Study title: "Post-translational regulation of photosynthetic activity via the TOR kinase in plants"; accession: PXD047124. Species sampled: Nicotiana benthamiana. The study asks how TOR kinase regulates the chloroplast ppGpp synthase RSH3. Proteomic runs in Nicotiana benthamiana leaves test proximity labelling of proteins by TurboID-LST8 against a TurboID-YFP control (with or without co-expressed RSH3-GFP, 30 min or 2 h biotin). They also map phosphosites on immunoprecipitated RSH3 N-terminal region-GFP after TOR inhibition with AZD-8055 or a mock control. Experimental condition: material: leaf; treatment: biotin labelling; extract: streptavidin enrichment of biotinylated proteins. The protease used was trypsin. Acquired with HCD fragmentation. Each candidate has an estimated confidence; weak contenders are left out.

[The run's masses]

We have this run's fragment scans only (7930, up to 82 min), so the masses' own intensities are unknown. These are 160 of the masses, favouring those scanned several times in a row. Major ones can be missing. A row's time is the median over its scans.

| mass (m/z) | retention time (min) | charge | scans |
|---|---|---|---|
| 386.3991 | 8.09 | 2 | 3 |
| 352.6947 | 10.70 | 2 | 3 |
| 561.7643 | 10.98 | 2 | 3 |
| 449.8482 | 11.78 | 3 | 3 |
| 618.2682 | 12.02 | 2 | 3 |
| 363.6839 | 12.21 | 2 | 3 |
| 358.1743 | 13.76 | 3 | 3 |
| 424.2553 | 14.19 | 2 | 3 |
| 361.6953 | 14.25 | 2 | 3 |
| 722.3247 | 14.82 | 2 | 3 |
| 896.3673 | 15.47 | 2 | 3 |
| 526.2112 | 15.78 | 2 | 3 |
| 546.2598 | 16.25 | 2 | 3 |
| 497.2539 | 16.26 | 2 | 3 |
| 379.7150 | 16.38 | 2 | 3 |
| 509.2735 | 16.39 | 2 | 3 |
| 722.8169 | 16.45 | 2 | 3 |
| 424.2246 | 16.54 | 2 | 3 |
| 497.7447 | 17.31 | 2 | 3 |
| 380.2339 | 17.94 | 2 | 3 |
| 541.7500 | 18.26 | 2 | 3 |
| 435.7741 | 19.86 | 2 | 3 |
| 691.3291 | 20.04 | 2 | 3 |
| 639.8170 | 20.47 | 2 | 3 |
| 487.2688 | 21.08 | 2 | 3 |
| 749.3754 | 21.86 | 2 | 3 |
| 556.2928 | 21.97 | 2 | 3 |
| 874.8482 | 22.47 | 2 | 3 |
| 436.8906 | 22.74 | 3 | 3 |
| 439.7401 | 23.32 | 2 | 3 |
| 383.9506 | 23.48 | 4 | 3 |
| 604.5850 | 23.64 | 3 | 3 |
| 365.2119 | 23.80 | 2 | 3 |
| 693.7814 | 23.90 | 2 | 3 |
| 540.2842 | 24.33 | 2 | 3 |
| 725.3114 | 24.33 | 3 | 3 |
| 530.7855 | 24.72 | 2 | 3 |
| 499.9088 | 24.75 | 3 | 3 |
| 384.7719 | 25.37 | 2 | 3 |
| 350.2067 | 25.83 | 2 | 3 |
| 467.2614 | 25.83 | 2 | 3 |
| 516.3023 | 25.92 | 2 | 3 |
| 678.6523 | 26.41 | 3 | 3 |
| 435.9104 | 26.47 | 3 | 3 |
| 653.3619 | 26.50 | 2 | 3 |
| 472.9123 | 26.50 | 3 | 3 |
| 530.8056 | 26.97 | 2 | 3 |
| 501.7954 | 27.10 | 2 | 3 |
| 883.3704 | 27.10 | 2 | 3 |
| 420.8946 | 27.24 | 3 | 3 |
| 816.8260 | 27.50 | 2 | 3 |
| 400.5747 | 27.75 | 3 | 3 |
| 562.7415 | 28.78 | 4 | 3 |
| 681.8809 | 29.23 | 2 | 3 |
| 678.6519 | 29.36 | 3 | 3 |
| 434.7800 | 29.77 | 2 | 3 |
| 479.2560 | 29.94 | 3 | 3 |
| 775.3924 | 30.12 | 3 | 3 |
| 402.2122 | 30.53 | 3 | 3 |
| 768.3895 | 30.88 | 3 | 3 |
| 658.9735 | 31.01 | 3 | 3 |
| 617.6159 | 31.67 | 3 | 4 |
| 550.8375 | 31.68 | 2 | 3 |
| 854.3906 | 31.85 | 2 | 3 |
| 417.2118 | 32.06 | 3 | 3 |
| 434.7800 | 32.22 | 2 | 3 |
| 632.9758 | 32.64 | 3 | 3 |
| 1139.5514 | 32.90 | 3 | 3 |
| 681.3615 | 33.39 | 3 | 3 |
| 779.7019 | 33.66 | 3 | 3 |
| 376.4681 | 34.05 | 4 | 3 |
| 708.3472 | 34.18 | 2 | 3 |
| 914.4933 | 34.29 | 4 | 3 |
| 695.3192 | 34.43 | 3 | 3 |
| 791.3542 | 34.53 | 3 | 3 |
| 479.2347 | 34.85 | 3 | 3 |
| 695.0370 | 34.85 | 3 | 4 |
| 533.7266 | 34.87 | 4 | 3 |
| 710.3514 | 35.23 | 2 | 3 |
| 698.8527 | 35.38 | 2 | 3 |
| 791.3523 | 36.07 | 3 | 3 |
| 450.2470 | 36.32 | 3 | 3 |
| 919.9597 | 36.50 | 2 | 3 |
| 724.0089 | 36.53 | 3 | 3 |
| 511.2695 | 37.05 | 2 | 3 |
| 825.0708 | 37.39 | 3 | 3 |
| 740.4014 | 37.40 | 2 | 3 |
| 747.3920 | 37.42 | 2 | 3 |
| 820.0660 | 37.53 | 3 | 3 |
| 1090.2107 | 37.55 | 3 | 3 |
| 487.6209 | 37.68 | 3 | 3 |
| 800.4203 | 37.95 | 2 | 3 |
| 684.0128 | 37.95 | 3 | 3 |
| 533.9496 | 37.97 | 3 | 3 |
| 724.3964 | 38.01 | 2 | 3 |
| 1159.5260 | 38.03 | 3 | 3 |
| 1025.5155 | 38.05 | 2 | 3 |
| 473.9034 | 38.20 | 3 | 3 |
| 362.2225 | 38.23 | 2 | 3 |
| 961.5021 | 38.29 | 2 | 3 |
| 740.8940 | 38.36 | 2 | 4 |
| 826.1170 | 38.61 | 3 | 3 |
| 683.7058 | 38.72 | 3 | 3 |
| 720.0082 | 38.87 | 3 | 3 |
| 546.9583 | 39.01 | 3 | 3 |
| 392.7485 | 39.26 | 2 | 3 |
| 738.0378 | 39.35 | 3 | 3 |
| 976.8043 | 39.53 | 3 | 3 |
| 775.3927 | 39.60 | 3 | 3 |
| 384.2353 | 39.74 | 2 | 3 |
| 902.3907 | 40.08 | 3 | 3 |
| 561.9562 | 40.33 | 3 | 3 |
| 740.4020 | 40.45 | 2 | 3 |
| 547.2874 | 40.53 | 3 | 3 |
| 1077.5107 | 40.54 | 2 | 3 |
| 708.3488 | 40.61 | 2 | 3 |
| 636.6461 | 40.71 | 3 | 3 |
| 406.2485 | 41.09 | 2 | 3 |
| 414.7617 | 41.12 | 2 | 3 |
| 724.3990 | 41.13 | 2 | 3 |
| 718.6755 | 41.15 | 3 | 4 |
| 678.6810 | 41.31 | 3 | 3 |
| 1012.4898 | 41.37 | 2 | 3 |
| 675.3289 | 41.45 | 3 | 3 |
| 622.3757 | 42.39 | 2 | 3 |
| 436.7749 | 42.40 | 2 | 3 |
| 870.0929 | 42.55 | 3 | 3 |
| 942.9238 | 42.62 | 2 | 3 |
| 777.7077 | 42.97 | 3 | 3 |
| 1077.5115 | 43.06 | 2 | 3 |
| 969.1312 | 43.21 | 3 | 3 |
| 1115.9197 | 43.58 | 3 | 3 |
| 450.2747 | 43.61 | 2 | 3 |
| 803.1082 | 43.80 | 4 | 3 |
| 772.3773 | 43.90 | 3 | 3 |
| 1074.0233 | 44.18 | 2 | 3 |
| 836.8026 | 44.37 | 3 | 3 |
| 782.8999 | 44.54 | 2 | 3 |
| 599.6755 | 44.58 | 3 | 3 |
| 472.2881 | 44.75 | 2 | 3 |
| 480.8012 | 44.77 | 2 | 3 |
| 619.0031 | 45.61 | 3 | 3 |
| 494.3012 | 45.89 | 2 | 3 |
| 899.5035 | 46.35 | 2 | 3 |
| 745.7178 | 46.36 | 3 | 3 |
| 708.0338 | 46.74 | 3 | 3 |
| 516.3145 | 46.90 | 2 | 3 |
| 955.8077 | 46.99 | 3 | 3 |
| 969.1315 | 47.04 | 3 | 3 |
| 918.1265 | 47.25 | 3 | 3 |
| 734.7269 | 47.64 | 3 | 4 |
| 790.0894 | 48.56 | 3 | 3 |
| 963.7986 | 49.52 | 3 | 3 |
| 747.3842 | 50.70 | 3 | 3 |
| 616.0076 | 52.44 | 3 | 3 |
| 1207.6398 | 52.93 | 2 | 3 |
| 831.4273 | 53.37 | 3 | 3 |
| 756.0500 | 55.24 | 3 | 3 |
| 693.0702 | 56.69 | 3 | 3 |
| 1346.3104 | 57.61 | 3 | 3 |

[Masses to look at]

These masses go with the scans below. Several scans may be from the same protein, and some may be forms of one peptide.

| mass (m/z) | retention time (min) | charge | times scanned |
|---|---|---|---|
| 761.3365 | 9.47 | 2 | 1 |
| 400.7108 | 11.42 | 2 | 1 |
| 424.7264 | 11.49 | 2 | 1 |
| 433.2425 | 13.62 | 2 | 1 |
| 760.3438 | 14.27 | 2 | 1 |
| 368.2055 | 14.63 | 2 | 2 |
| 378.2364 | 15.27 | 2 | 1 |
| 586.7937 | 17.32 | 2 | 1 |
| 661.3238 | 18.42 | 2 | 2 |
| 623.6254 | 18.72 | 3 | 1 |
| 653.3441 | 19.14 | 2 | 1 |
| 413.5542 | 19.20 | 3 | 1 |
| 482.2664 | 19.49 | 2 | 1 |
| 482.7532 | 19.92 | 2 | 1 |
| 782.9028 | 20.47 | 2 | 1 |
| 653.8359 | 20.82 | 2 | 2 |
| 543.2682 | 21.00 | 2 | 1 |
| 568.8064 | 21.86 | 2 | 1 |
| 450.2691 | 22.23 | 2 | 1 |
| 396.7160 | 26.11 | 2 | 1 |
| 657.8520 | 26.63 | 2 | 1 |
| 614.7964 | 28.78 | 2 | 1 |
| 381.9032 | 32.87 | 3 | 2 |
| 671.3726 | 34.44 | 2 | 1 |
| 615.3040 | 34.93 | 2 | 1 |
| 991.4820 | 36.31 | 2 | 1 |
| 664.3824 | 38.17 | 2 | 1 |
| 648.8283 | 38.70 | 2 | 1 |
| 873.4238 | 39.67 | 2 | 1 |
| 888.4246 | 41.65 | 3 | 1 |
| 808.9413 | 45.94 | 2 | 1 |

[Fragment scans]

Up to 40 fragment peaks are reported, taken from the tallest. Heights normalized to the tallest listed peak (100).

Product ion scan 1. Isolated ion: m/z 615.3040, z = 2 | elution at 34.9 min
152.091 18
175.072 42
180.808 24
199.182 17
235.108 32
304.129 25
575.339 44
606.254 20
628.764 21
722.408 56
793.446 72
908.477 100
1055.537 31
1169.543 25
Interpreted peaks: [(575.339, "y_5"), (722.408, "y_6"), (793.446, "y_7"), (908.477, "y_8"), (1055.537, "y_9"), (175.072, "b_2"), (304.129, "b_3-H2O"), (235.108, "int. SF")]
Plausible peptides:
1) SSFDAFSQ[+0.9840]IVK [0.95]
Protein: a variant or close relative of ADP/ATP translocase (LOC104213124, A0A1U7VG88, Nicotiana sylvestris)

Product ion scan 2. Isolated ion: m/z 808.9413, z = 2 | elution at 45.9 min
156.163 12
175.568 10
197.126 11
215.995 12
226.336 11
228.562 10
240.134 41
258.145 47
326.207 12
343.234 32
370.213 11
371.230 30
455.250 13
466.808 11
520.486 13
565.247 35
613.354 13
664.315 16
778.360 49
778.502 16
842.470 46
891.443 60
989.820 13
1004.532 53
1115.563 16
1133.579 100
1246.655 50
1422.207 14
Interpreted peaks: [(565.247, "y_5"), (664.315, "y_6"), (778.360, "y_7"), (891.443, "y_8"), (1004.532, "y_9"), (1133.579, "y_10"), (1246.655, "y_11"), (258.145, "b_3"), (371.230, "b_4"), (613.354, "b_6"), (1115.563, "y_10-H2O"), (240.134, "b_3-H2O"), (343.234, "a_4")]
Plausible peptides:
1) LSGLLELLNVSSDEK [0.99]
Protein: Serine/threonine-protein phosphatase 6 regulatory subunit 3-like isoform X3 (LOC104241786, A0A1U7XVT9, Nicotiana sylvestris)

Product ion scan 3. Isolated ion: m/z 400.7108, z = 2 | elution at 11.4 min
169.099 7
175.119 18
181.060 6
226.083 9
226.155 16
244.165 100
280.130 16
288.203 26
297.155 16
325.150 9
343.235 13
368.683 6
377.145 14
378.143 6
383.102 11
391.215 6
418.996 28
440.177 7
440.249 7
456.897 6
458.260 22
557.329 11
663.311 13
Interpreted peaks: [(244.165, "y_2"), (343.235, "y_3"), (458.260, "y_4"), (557.329, "y_5"), (226.155, "y_2-H2O"), (440.249, "y_4-H2O"), (226.083, "b_2-H2O"), (325.150, "b_3-H2O"), (440.177, "b_4-H2O")]
Plausible peptides:
1) ENVDVPK [0.99]
Protein: Pectinesterase (LOC104214436, A0A1U7VKL8, Nicotiana sylvestris)

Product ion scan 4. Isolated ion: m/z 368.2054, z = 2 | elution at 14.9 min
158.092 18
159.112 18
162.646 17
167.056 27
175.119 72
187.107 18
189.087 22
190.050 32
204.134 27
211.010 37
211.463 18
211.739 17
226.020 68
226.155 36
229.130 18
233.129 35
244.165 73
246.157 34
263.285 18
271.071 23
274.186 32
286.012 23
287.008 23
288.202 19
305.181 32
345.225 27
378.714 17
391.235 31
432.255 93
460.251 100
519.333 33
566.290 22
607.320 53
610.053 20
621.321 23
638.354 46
Interpreted peaks: no assignments
Plausible peptides: no reliable match

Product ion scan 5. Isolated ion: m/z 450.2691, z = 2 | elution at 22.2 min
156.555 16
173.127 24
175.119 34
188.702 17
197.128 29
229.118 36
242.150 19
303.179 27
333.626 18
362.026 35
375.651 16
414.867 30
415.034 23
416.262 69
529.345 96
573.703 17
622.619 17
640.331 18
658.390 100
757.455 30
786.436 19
Interpreted peaks: [(175.119, "y_1"), (303.179, "y_2"), (416.262, "y_3"), (529.345, "y_4"), (658.390, "y_5"), (786.436, "y_6"), (242.150, "b_2")]
Plausible peptides:
1) LQELIQR [0.30]
2) IQELLQR [0.30]
3) LQELLQR [0.30]
Protein: tRNA (Cytosine(34)-C(5))-methyltransferase-like (LOC104229518, A0A1U7WPH6, Nicotiana sylvestris)

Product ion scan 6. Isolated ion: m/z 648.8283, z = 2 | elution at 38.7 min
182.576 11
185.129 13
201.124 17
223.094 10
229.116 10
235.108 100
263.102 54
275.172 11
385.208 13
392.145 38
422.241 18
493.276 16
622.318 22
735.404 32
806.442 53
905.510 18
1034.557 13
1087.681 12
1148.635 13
Interpreted peaks: [(275.172, "y_2"), (422.241, "y_3"), (493.276, "y_4"), (622.318, "y_5"), (735.404, "y_6"), (806.442, "y_7"), (905.510, "y_8"), (1034.557, "y_9"), (263.102, "b_2"), (392.145, "b_3"), (235.108, "a_2"), (185.129, "int. AI"), (385.208, "int. AIEA")]
Plausible peptides:
1) DFEVAIEAFQK [0.75]
2) something else [0.25]

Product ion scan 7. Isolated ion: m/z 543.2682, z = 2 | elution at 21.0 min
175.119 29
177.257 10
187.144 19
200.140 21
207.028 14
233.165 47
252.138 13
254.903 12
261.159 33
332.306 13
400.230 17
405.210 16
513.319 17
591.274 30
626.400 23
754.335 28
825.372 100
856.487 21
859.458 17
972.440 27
Interpreted peaks: [(175.119, "y_1"), (405.210, "y_3"), (591.274, "y_5"), (754.335, "y_6"), (825.372, "y_7"), (972.440, "y_8"), (261.159, "b_2"), (233.165, "a_2")]
Plausible peptides:
1) IFAYADTQ[+0.9840]R [0.98]
Protein: Catalase isozyme 1 (CAT-1, P49319, Nicotiana tabacum)

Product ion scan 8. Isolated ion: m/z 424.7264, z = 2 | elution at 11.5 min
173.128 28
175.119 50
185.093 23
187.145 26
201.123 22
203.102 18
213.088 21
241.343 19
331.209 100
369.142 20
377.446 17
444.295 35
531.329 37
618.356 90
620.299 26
Interpreted peaks: [(175.119, "y_1"), (331.209, "y_3"), (444.295, "y_4"), (531.329, "y_5"), (618.356, "y_6"), (213.088, "b_2-H2O"), (203.102, "a_2"), (173.128, "int. SL-CO"), (201.123, "int. SL")]
Plausible peptides:
1) ETSSLGVR [0.99]
Protein: ubiquitinyl hydrolase 1 (LOC104212991, A0A1U7UXA1, Nicotiana sylvestris)

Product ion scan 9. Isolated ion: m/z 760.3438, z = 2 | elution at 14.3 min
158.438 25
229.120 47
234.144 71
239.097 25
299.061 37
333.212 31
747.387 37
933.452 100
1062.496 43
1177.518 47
Interpreted peaks: [(234.144, "y_2"), (333.212, "y_3"), (747.387, "y_7"), (933.452, "y_8"), (1062.496, "y_9"), (1177.518, "y_10"), (229.120, "b_2")]
Plausible peptides:
1) LDNDEE[+57.0215]EGEVVSK [0.65]
2) something else [0.35]
Protein: non-specific serine/threonine protein kinase (LOC104247973, A0A1U7YH29, Nicotiana sylvestris), if the peptide is right

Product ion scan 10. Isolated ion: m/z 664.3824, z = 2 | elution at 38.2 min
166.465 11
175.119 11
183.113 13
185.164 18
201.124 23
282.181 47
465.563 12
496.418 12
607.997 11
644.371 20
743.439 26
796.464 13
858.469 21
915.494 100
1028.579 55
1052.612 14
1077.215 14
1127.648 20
Interpreted peaks: [(175.119, "y_1"), (644.371, "y_5"), (743.439, "y_6"), (858.469, "y_7"), (915.494, "y_8"), (1028.579, "y_9"), (1127.648, "y_10"), (201.124, "b_2"), (183.113, "b_2-H2O"), (282.181, "b_3-H2O")]
Plausible peptides:
1) LSVLGDVILNER [0.99]
Protein: Aluminum-activated malate transporter 5-like (LOC104248671, A0A1U7YMR2, Nicotiana sylvestris)

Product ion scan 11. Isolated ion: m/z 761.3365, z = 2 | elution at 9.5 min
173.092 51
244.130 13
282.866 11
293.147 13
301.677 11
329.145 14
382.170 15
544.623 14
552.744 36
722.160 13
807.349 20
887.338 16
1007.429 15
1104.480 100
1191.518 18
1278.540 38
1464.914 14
Interpreted peaks: [(807.349, "y_9"), (1007.429, "y_11"), (1104.480, "y_12"), (552.744, "y_12²⁺"), (1191.518, "y_13"), (1278.540, "y_14"), (173.092, "b_2"), (244.130, "b_3")]
Plausible peptides:
1) TAASSPAEGSDSAGDAK [0.90]
Protein: Triose phosphate/phosphate translocator, chloroplastic (LOC104246205, A0A1U7YN51, Nicotiana sylvestris)

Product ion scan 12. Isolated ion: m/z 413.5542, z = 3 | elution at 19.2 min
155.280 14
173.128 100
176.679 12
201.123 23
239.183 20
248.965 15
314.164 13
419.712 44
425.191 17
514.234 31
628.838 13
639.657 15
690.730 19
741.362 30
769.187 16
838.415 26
Interpreted peaks: [(514.234, "y_4"), (314.164, "y_5²⁺"), (741.362, "y_6"), (838.415, "y_7"), (419.712, "y_7²⁺"), (201.123, "b_2"), (173.128, "a_2")]
Plausible peptides:
1) SLVTPNIDSHR [0.99]
Protein: Josephin-like protein (LOC107810496, A0A1S4BPI7, Nicotiana tabacum)

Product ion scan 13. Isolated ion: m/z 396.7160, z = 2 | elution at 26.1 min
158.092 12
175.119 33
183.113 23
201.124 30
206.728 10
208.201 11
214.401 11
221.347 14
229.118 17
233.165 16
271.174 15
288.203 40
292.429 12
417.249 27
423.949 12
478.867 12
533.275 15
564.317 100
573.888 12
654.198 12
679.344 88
Interpreted peaks: no assignments
Plausible peptides: no reliable match

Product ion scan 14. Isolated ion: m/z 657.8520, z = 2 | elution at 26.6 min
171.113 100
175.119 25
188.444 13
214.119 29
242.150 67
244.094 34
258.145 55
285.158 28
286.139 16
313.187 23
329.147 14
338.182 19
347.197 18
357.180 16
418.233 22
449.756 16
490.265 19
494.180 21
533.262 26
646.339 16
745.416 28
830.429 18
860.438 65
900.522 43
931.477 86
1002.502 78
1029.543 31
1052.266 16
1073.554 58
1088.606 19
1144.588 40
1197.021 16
Interpreted peaks: [(347.197, "y_3"), (418.233, "y_4"), (533.262, "y_5"), (646.339, "y_6"), (745.416, "y_7"), (860.438, "y_8"), (931.477, "y_9"), (1002.502, "y_10"), (1073.554, "y_11"), (1144.588, "y_12"), (171.113, "b_2"), (242.150, "b_3"), (313.187, "b_4"), (258.145, "y_2-H2O"), (214.119, "int. AAA"), (285.158, "int. AAAA"), (286.139, "int. ADV"), (329.147, "int. AAAD"), (357.180, "int. AADV")]
Plausible peptides:
1) VAAAAADVLDAAQ[+0.9840]K [0.85]
2) something else [0.15]
Protein: Skin secretory protein xP2 (LOC104231816, A0A1U7X8B6, Nicotiana sylvestris)

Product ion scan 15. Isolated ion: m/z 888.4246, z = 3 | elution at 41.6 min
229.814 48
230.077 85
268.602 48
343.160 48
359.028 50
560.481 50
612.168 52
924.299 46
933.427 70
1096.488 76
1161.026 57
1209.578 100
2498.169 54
Interpreted peaks: [(933.427, "y_9"), (1096.488, "y_10"), (1209.578, "y_11"), (230.077, "b_3"), (343.160, "b_4")]
Plausible peptides:
1) DGGLLM[+15.9949]QLNGNSHVIYAEEEAAGTR picked at isotope +2 [0.45]
2) DGGLLM[+15.9949]QLN[+0.9840]GNSHVIYAEEEAAGTR picked at isotope +1 [0.05]
3) something else [0.50]
Protein: Acetyl-CoA carboxylase 1 (LOC107784654, A0AC58SC23, Nicotiana tabacum), if the peptide is right

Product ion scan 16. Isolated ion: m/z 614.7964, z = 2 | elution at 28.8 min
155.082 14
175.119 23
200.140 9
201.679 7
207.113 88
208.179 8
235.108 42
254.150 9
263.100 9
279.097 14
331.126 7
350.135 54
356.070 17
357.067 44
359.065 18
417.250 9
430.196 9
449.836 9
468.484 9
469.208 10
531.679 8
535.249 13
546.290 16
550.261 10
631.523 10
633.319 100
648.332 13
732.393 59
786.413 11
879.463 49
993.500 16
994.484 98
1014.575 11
Interpreted peaks: [(175.119, "y_1"), (417.250, "y_3"), (546.290, "y_4"), (633.319, "y_5"), (732.393, "y_6"), (879.463, "y_7"), (994.484, "y_8"), (235.108, "b_2"), (350.135, "b_3"), (207.113, "a_2"), (279.097, "int. YD")]
Plausible peptides:
1) AYDFVSQ[+0.9840]EIR [0.98]
Protein: Photosystem II D2 protein (psbD, Q3C1I4, Nicotiana sylvestris)

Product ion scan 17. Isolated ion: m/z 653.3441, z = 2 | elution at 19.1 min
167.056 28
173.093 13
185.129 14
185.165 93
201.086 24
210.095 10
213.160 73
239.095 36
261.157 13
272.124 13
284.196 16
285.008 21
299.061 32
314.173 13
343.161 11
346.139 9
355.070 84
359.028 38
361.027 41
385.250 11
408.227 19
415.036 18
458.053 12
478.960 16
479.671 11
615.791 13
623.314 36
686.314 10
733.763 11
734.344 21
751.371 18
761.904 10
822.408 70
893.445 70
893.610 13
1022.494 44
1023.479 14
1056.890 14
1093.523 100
Interpreted peaks: [(261.157, "y_2"), (408.227, "y_3"), (623.314, "y_5"), (751.371, "y_6"), (822.408, "y_7"), (893.445, "y_8"), (1022.494, "y_9"), (1093.523, "y_10"), (213.160, "b_2"), (284.196, "b_3"), (734.344, "y_6-NH3"), (185.165, "a_2"), (173.093, "int. AE-CO"), (185.129, "int. LA"), (201.086, "int. AE"), (272.124, "int. AEA"), (314.173, "int. LAE"), (343.161, "int. AEAA")]
Plausible peptides:
1) VLAEAAQSQFNK [0.99]
Protein: Skin secretory protein xP2 (LOC104231816, A0A1U7X8B6, Nicotiana sylvestris)

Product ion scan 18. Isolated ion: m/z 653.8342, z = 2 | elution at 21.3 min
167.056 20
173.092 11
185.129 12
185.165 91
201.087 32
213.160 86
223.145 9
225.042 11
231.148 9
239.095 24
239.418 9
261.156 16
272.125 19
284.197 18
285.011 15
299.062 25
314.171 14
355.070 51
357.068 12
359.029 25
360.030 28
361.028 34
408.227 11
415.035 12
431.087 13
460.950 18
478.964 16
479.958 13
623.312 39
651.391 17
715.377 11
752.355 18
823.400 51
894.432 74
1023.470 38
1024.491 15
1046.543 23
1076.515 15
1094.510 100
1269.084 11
Compared with scan 17, this peptide measures about 0.98 Da heavier. The peaks in common include that scan's b_2, b_3, y_2, y_3 and y_5. Shifted by that mass: scan 17's y_6 to 752.355, y_7 to 823.400, y_8 to 894.432, y_9 to 1023.470, y_10 to 1094.510.
Interpreted peaks: [(261.156, "y_2"), (408.227, "y_3"), (623.312, "y_5"), (752.355, "y_6"), (823.400, "y_7"), (894.432, "y_8"), (1023.470, "y_9"), (1094.510, "y_10"), (213.160, "b_2"), (284.197, "b_3"), (1076.515, "y_10-H2O"), (185.165, "a_2"), (173.092, "int. AE-CO"), (185.129, "int. LA"), (201.087, "int. AE"), (272.125, "int. AEA"), (314.171, "int. LAE")]
Plausible peptides:
1) VLAEAAQ[+0.9840]SQFNK [0.98]
Protein: Skin secretory protein xP2 (LOC104231816, A0A1U7X8B6, Nicotiana sylvestris)

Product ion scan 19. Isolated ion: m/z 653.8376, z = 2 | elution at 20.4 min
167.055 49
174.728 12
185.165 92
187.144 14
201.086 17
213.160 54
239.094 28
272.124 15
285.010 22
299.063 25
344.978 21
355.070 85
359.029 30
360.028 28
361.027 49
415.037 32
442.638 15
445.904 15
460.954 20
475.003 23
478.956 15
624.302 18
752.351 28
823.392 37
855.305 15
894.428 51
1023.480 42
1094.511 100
Interpreted peaks: [(624.302, "y_5"), (752.351, "y_6"), (823.392, "y_7"), (894.428, "y_8"), (1023.480, "y_9"), (1094.511, "y_10"), (213.160, "b_2"), (185.165, "a_2"), (201.086, "int. AE"), (272.124, "int. AEA")]
Plausible peptides:
1) VLAEAAQSQ[+0.9840]FNK [0.50]
2) VLAEAAQSQFN[+0.9840]K [0.45]
Protein: Skin secretory protein xP2 (LOC104231816, A0A1U7X8B6, Nicotiana sylvestris)

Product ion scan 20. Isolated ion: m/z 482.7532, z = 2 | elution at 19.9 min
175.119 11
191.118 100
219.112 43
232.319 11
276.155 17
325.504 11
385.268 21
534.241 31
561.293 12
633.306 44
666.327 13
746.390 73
Interpreted peaks: [(276.155, "y_2"), (633.306, "y_5"), (746.390, "y_6"), (219.112, "b_2"), (191.118, "a_2")]
Plausible peptides:
1) AFLEIDEK [0.35]
2) AFLEDIEK [0.25]
3) AFLVEEQ[+0.9840]K [0.15]
4) something else [0.25]

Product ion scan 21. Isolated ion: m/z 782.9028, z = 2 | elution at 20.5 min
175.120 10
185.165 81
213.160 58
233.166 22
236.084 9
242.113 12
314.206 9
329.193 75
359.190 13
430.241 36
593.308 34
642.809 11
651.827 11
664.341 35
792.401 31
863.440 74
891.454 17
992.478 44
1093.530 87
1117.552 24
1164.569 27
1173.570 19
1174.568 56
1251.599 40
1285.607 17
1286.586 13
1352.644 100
Interpreted peaks: [(175.120, "y_1"), (329.193, "y_3"), (430.241, "y_4"), (593.308, "y_5"), (664.341, "y_6"), (792.401, "y_7"), (863.440, "y_8"), (992.478, "y_9"), (1093.530, "y_10"), (1164.569, "y_11"), (1251.599, "y_12"), (1352.644, "y_13"), (213.160, "b_2"), (314.206, "b_3"), (1117.552, "b_11-H2O"), (185.165, "a_2")]
Plausible peptides:
1) VITSATEAQAYTPGR [0.99]
Protein: Pectinesterase (LOC104214436, A0A1U7VKL8, Nicotiana sylvestris)

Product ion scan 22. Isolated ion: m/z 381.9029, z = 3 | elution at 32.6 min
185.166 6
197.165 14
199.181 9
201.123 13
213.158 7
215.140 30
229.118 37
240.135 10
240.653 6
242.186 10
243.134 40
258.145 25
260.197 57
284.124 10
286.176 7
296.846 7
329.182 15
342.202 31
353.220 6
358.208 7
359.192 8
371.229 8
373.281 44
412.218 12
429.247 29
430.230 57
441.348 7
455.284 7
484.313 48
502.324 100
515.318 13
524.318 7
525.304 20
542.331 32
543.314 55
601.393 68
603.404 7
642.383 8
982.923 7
Interpreted peaks: [(502.324, "y_4"), (601.393, "y_5"), (430.230, "b_3"), (543.314, "b_4"), (642.383, "b_5"), (258.145, "y_2-H2O"), (371.229, "y_3-H2O"), (484.313, "y_4-H2O"), (412.218, "b_3-H2O"), (525.304, "b_4-H2O"), (515.318, "a_4")]
Plausible peptides:
1) C[+57.0215]IRLVLLEK [0.40]
2) something else [0.60]
Protein: Uncharacterized protein LOC104230033 (LOC104230033, A0A1U7WUT4, Nicotiana sylvestris), if the peptide is right

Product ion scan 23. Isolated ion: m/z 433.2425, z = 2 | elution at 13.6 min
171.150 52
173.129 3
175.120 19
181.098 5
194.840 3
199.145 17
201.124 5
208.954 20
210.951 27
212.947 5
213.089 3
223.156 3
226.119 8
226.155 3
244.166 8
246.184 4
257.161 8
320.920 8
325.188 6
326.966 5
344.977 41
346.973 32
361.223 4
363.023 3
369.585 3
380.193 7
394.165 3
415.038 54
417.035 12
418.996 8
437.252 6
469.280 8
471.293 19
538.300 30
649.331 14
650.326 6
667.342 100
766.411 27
Interpreted peaks: [(175.120, "y_1"), (437.252, "y_3"), (538.300, "y_4"), (667.342, "y_5"), (766.411, "y_6"), (199.145, "b_2"), (257.161, "y_2-NH3"), (649.331, "y_5-H2O"), (171.150, "a_2"), (394.165, "int. ETY")]
Plausible peptides:
1) VVETYVR [0.99]
Protein: Acetyl-CoA carboxylase 1 (LOC107784654, A0AC58SC23, Nicotiana tabacum)

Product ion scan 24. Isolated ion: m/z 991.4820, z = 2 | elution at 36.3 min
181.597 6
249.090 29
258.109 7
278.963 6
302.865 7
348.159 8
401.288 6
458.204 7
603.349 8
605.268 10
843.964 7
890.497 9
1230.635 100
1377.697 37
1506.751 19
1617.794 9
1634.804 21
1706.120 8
Interpreted peaks: no assignments
Plausible peptides: unidentified

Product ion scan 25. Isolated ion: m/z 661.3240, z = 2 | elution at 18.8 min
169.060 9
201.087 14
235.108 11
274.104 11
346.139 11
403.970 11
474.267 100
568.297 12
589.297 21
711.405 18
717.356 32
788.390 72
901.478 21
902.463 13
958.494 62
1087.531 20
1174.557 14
Interpreted peaks: no assignments
Plausible peptides: unassigned

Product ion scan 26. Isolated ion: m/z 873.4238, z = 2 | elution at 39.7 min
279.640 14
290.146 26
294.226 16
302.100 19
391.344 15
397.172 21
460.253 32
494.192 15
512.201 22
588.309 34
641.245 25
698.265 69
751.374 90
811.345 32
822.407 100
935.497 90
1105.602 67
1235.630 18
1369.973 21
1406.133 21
Interpreted peaks: [(290.146, "y_2"), (460.253, "y_4"), (588.309, "y_5"), (751.374, "y_6"), (822.407, "y_7"), (935.497, "y_8"), (1105.602, "y_10"), (397.172, "b_4"), (512.201, "b_5"), (641.245, "b_6"), (698.265, "b_7"), (811.345, "b_8"), (494.192, "b_5-H2O"), (302.100, "int. DEG")]
Plausible peptides:
1) [-17.0265]-QPTSDEGLLAYQGLDR [0.99]
Protein: Acetyl-CoA carboxylase 1 (LOC107784654, A0AC58SC23, Nicotiana tabacum)

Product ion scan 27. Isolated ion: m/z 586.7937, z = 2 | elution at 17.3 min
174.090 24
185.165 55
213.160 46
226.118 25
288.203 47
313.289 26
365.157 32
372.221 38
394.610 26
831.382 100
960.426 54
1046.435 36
Interpreted peaks: [(288.203, "y_2"), (831.382, "y_7"), (960.426, "y_8"), (213.160, "b_2"), (185.165, "a_2")]
Plausible peptides:
1) LVEPEDSDIR [0.90]
Protein: Root phototropism protein 2 (LOC104226740, A0A1U7WIK7, Nicotiana sylvestris)

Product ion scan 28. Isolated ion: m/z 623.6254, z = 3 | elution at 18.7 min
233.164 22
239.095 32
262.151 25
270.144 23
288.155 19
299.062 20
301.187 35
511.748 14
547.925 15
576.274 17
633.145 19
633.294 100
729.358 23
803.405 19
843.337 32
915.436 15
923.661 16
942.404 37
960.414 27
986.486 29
Interpreted peaks: no assignments
Plausible peptides: none found

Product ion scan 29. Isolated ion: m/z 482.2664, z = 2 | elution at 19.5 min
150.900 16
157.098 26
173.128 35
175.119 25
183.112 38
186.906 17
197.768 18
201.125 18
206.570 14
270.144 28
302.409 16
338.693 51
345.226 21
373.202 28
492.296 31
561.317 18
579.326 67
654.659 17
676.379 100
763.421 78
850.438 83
Interpreted peaks: [(175.119, "y_1"), (345.226, "y_3"), (492.296, "y_4"), (579.326, "y_5"), (676.379, "y_6"), (338.693, "y_6²⁺"), (763.421, "y_7"), (850.438, "y_8"), (201.125, "b_2"), (561.317, "y_5-H2O"), (373.202, "y_7-H2O²⁺"), (183.112, "b_2-H2O"), (270.144, "b_3-H2O"), (173.128, "a_2")]
Plausible peptides:
1) ISSPSFIGR [0.85]
2) something else [0.15]

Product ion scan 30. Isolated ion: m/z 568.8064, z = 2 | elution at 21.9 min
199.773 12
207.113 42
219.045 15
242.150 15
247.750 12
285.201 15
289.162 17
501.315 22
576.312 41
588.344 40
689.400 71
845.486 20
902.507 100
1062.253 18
Interpreted peaks: [(576.312, "y_6"), (689.400, "y_7"), (845.486, "y_9"), (902.507, "y_10"), (207.113, "a_2")]
Plausible peptides:
1) AYGGVLSGSAVR [0.90]
Protein: Large ribosomal subunit protein eL34 (RPL34, P41098, Nicotiana tabacum)

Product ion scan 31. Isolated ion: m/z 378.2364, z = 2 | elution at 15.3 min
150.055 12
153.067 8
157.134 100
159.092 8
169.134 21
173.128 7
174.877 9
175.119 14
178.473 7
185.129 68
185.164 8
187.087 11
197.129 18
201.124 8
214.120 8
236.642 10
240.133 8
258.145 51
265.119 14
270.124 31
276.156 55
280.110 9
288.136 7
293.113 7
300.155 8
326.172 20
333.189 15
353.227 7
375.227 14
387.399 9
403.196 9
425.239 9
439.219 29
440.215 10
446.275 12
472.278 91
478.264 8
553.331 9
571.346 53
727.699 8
Interpreted peaks: [(276.156, "y_2"), (375.227, "y_3"), (472.278, "y_4"), (236.642, "y_4²⁺"), (571.346, "y_5"), (185.129, "b_2"), (258.145, "y_2-H2O"), (553.331, "y_5-H2O"), (157.134, "a_2"), (169.134, "int. VP-CO"), (197.129, "int. VP"), (326.172, "int. PVE"), (425.239, "int. VPVE")]
Plausible peptides:
1) ALVPVEK [0.90]
Protein: Remorin-like (LOC104221604, A0A1U7W1A6, Nicotiana sylvestris)

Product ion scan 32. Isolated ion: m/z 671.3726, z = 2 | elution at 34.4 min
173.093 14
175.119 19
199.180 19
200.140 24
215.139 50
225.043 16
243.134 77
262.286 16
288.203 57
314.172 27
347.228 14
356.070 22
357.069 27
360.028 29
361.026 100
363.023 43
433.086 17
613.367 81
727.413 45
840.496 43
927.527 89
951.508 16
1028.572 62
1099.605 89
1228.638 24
Interpreted peaks: [(175.119, "y_1"), (288.203, "y_2"), (613.367, "y_5"), (727.413, "y_6"), (840.496, "y_7"), (927.527, "y_8"), (1028.572, "y_9"), (1099.605, "y_10"), (243.134, "b_2"), (314.172, "b_3"), (215.139, "a_2"), (173.093, "int. AT")]
Plausible peptides:
1) LEATSLNPLDLR [0.99]
Protein: Quinone-oxidoreductase homolog, chloroplastic (LOC104229587, A0A1U7X255, Nicotiana sylvestris)

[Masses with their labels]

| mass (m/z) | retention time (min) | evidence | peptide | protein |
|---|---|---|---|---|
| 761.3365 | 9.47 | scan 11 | TAASSPAEGSDSAGDAK | Triose phosphate/phosphate translocator, chloroplastic (A0A1U7YN51) |
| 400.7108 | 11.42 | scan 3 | ENVDVPK | Pectinesterase (A0A1U7VKL8) |
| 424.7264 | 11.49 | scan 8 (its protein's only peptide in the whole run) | ETSSLGVR | ubiquitinyl hydrolase 1 (A0A1U7UXA1) (rests on one peptide) |
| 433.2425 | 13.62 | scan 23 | VVETYVR | Acetyl-CoA carboxylase 1 (A0AC58SC23) |
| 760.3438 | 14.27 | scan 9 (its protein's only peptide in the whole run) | LDNDEE[+57.0215]EGEVVSK (uncertain) | non-specific serine/threonine protein kinase (A0A1U7YH29), if the peptide is right (rests on one peptide) |
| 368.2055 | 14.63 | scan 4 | not assigned | - |
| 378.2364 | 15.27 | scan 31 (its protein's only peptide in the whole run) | ALVPVEK | Remorin-like (A0A1U7W1A6) (rests on one peptide) |
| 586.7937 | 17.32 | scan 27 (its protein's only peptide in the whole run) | LVEPEDSDIR | Root phototropism protein 2 (A0A1U7WIK7) (rests on one peptide) |
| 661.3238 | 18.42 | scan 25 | not assigned | - |
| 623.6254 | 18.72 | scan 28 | not assigned | - |
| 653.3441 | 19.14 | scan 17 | VLAEAAQSQFNK | Skin secretory protein xP2 (A0A1U7X8B6) |
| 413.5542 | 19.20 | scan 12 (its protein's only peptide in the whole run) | SLVTPNIDSHR | Josephin-like protein (A0A1S4BPI7) (rests on one peptide) |
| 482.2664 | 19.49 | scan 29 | ISSPSFIGR | - |
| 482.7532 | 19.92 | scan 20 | AFLEIDEK (only a guess) | - |
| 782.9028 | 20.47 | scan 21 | VITSATEAQAYTPGR | Pectinesterase (A0A1U7VKL8) |
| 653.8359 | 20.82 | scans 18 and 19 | VLAEAAQ[+0.9840]SQFNK | Skin secretory protein xP2 (A0A1U7X8B6) |
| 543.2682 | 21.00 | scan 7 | IFAYADTQ[+0.9840]R | CAT-1 |
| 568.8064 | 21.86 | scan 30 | AYGGVLSGSAVR | RPL34 |
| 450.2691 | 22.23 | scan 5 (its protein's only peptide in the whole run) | LQELIQR (I or L uncertain) | tRNA (Cytosine(34)-C(5))-methyltransferase-like (A0A1U7WPH6) (rests on one peptide) |
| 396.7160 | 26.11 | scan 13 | not assigned | - |
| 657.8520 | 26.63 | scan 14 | VAAAAADVLDAAQ[+0.9840]K | Skin secretory protein xP2 (A0A1U7X8B6) |
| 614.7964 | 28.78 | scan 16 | AYDFVSQ[+0.9840]EIR | psbD |
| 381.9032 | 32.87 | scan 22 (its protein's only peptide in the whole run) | C[+57.0215]IRLVLLEK (only a guess) | Uncharacterized protein LOC104230033 (A0A1U7WUT4), if the peptide is right (rests on one peptide) |
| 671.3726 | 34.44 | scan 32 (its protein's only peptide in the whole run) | LEATSLNPLDLR | Quinone-oxidoreductase homolog, chloroplastic (A0A1U7X255) (rests on one peptide) |
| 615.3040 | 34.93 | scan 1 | SSFDAFSQ[+0.9840]IVK | a variant or close relative of ADP/ATP translocase (A0A1U7VG88) |
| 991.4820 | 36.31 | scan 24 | not assigned | - |
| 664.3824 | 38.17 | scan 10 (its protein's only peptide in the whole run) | LSVLGDVILNER | Aluminum-activated malate transporter 5-like (A0A1U7YMR2) (rests on one peptide) |
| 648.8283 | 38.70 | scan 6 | DFEVAIEAFQK (uncertain) | - |
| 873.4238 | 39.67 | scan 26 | [-17.0265]-QPTSDEGLLAYQGLDR | Acetyl-CoA carboxylase 1 (A0AC58SC23) |
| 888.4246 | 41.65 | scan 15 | DGGLLM[+15.9949]QLNGNSHVIYAEEEAAGTR picked at isotope +2 (only a guess) | Acetyl-CoA carboxylase 1 (A0AC58SC23), if the peptide is right |
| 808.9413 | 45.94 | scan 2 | LSGLLELLNVSSDEK | Serine/threonine-protein phosphatase 6 regulatory subunit 3-like isoform X3 (A0A1U7XVT9) |

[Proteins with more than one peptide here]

- Scans 3 and 21: 2 peptides of Pectinesterase (LOC104214436, A0A1U7VKL8, Nicotiana sylvestris). These scans cover residues 318-324 and 556-570 of its 589 residues.
- Scans 14, 17, 18 and 19: 2 peptides of Skin secretory protein xP2 (LOC104231816, A0A1U7X8B6, Nicotiana sylvestris). These scans cover residues 38-49 and 59-72 of its 233 residues.
- Scans 23 and 26: 2 peptides of Acetyl-CoA carboxylase 1 (LOC107784654, A0AC58SC23, Nicotiana tabacum). These scans cover residues 1078-1084 and 1323-1338 of its 2263 residues. Scan 15 may belong here too.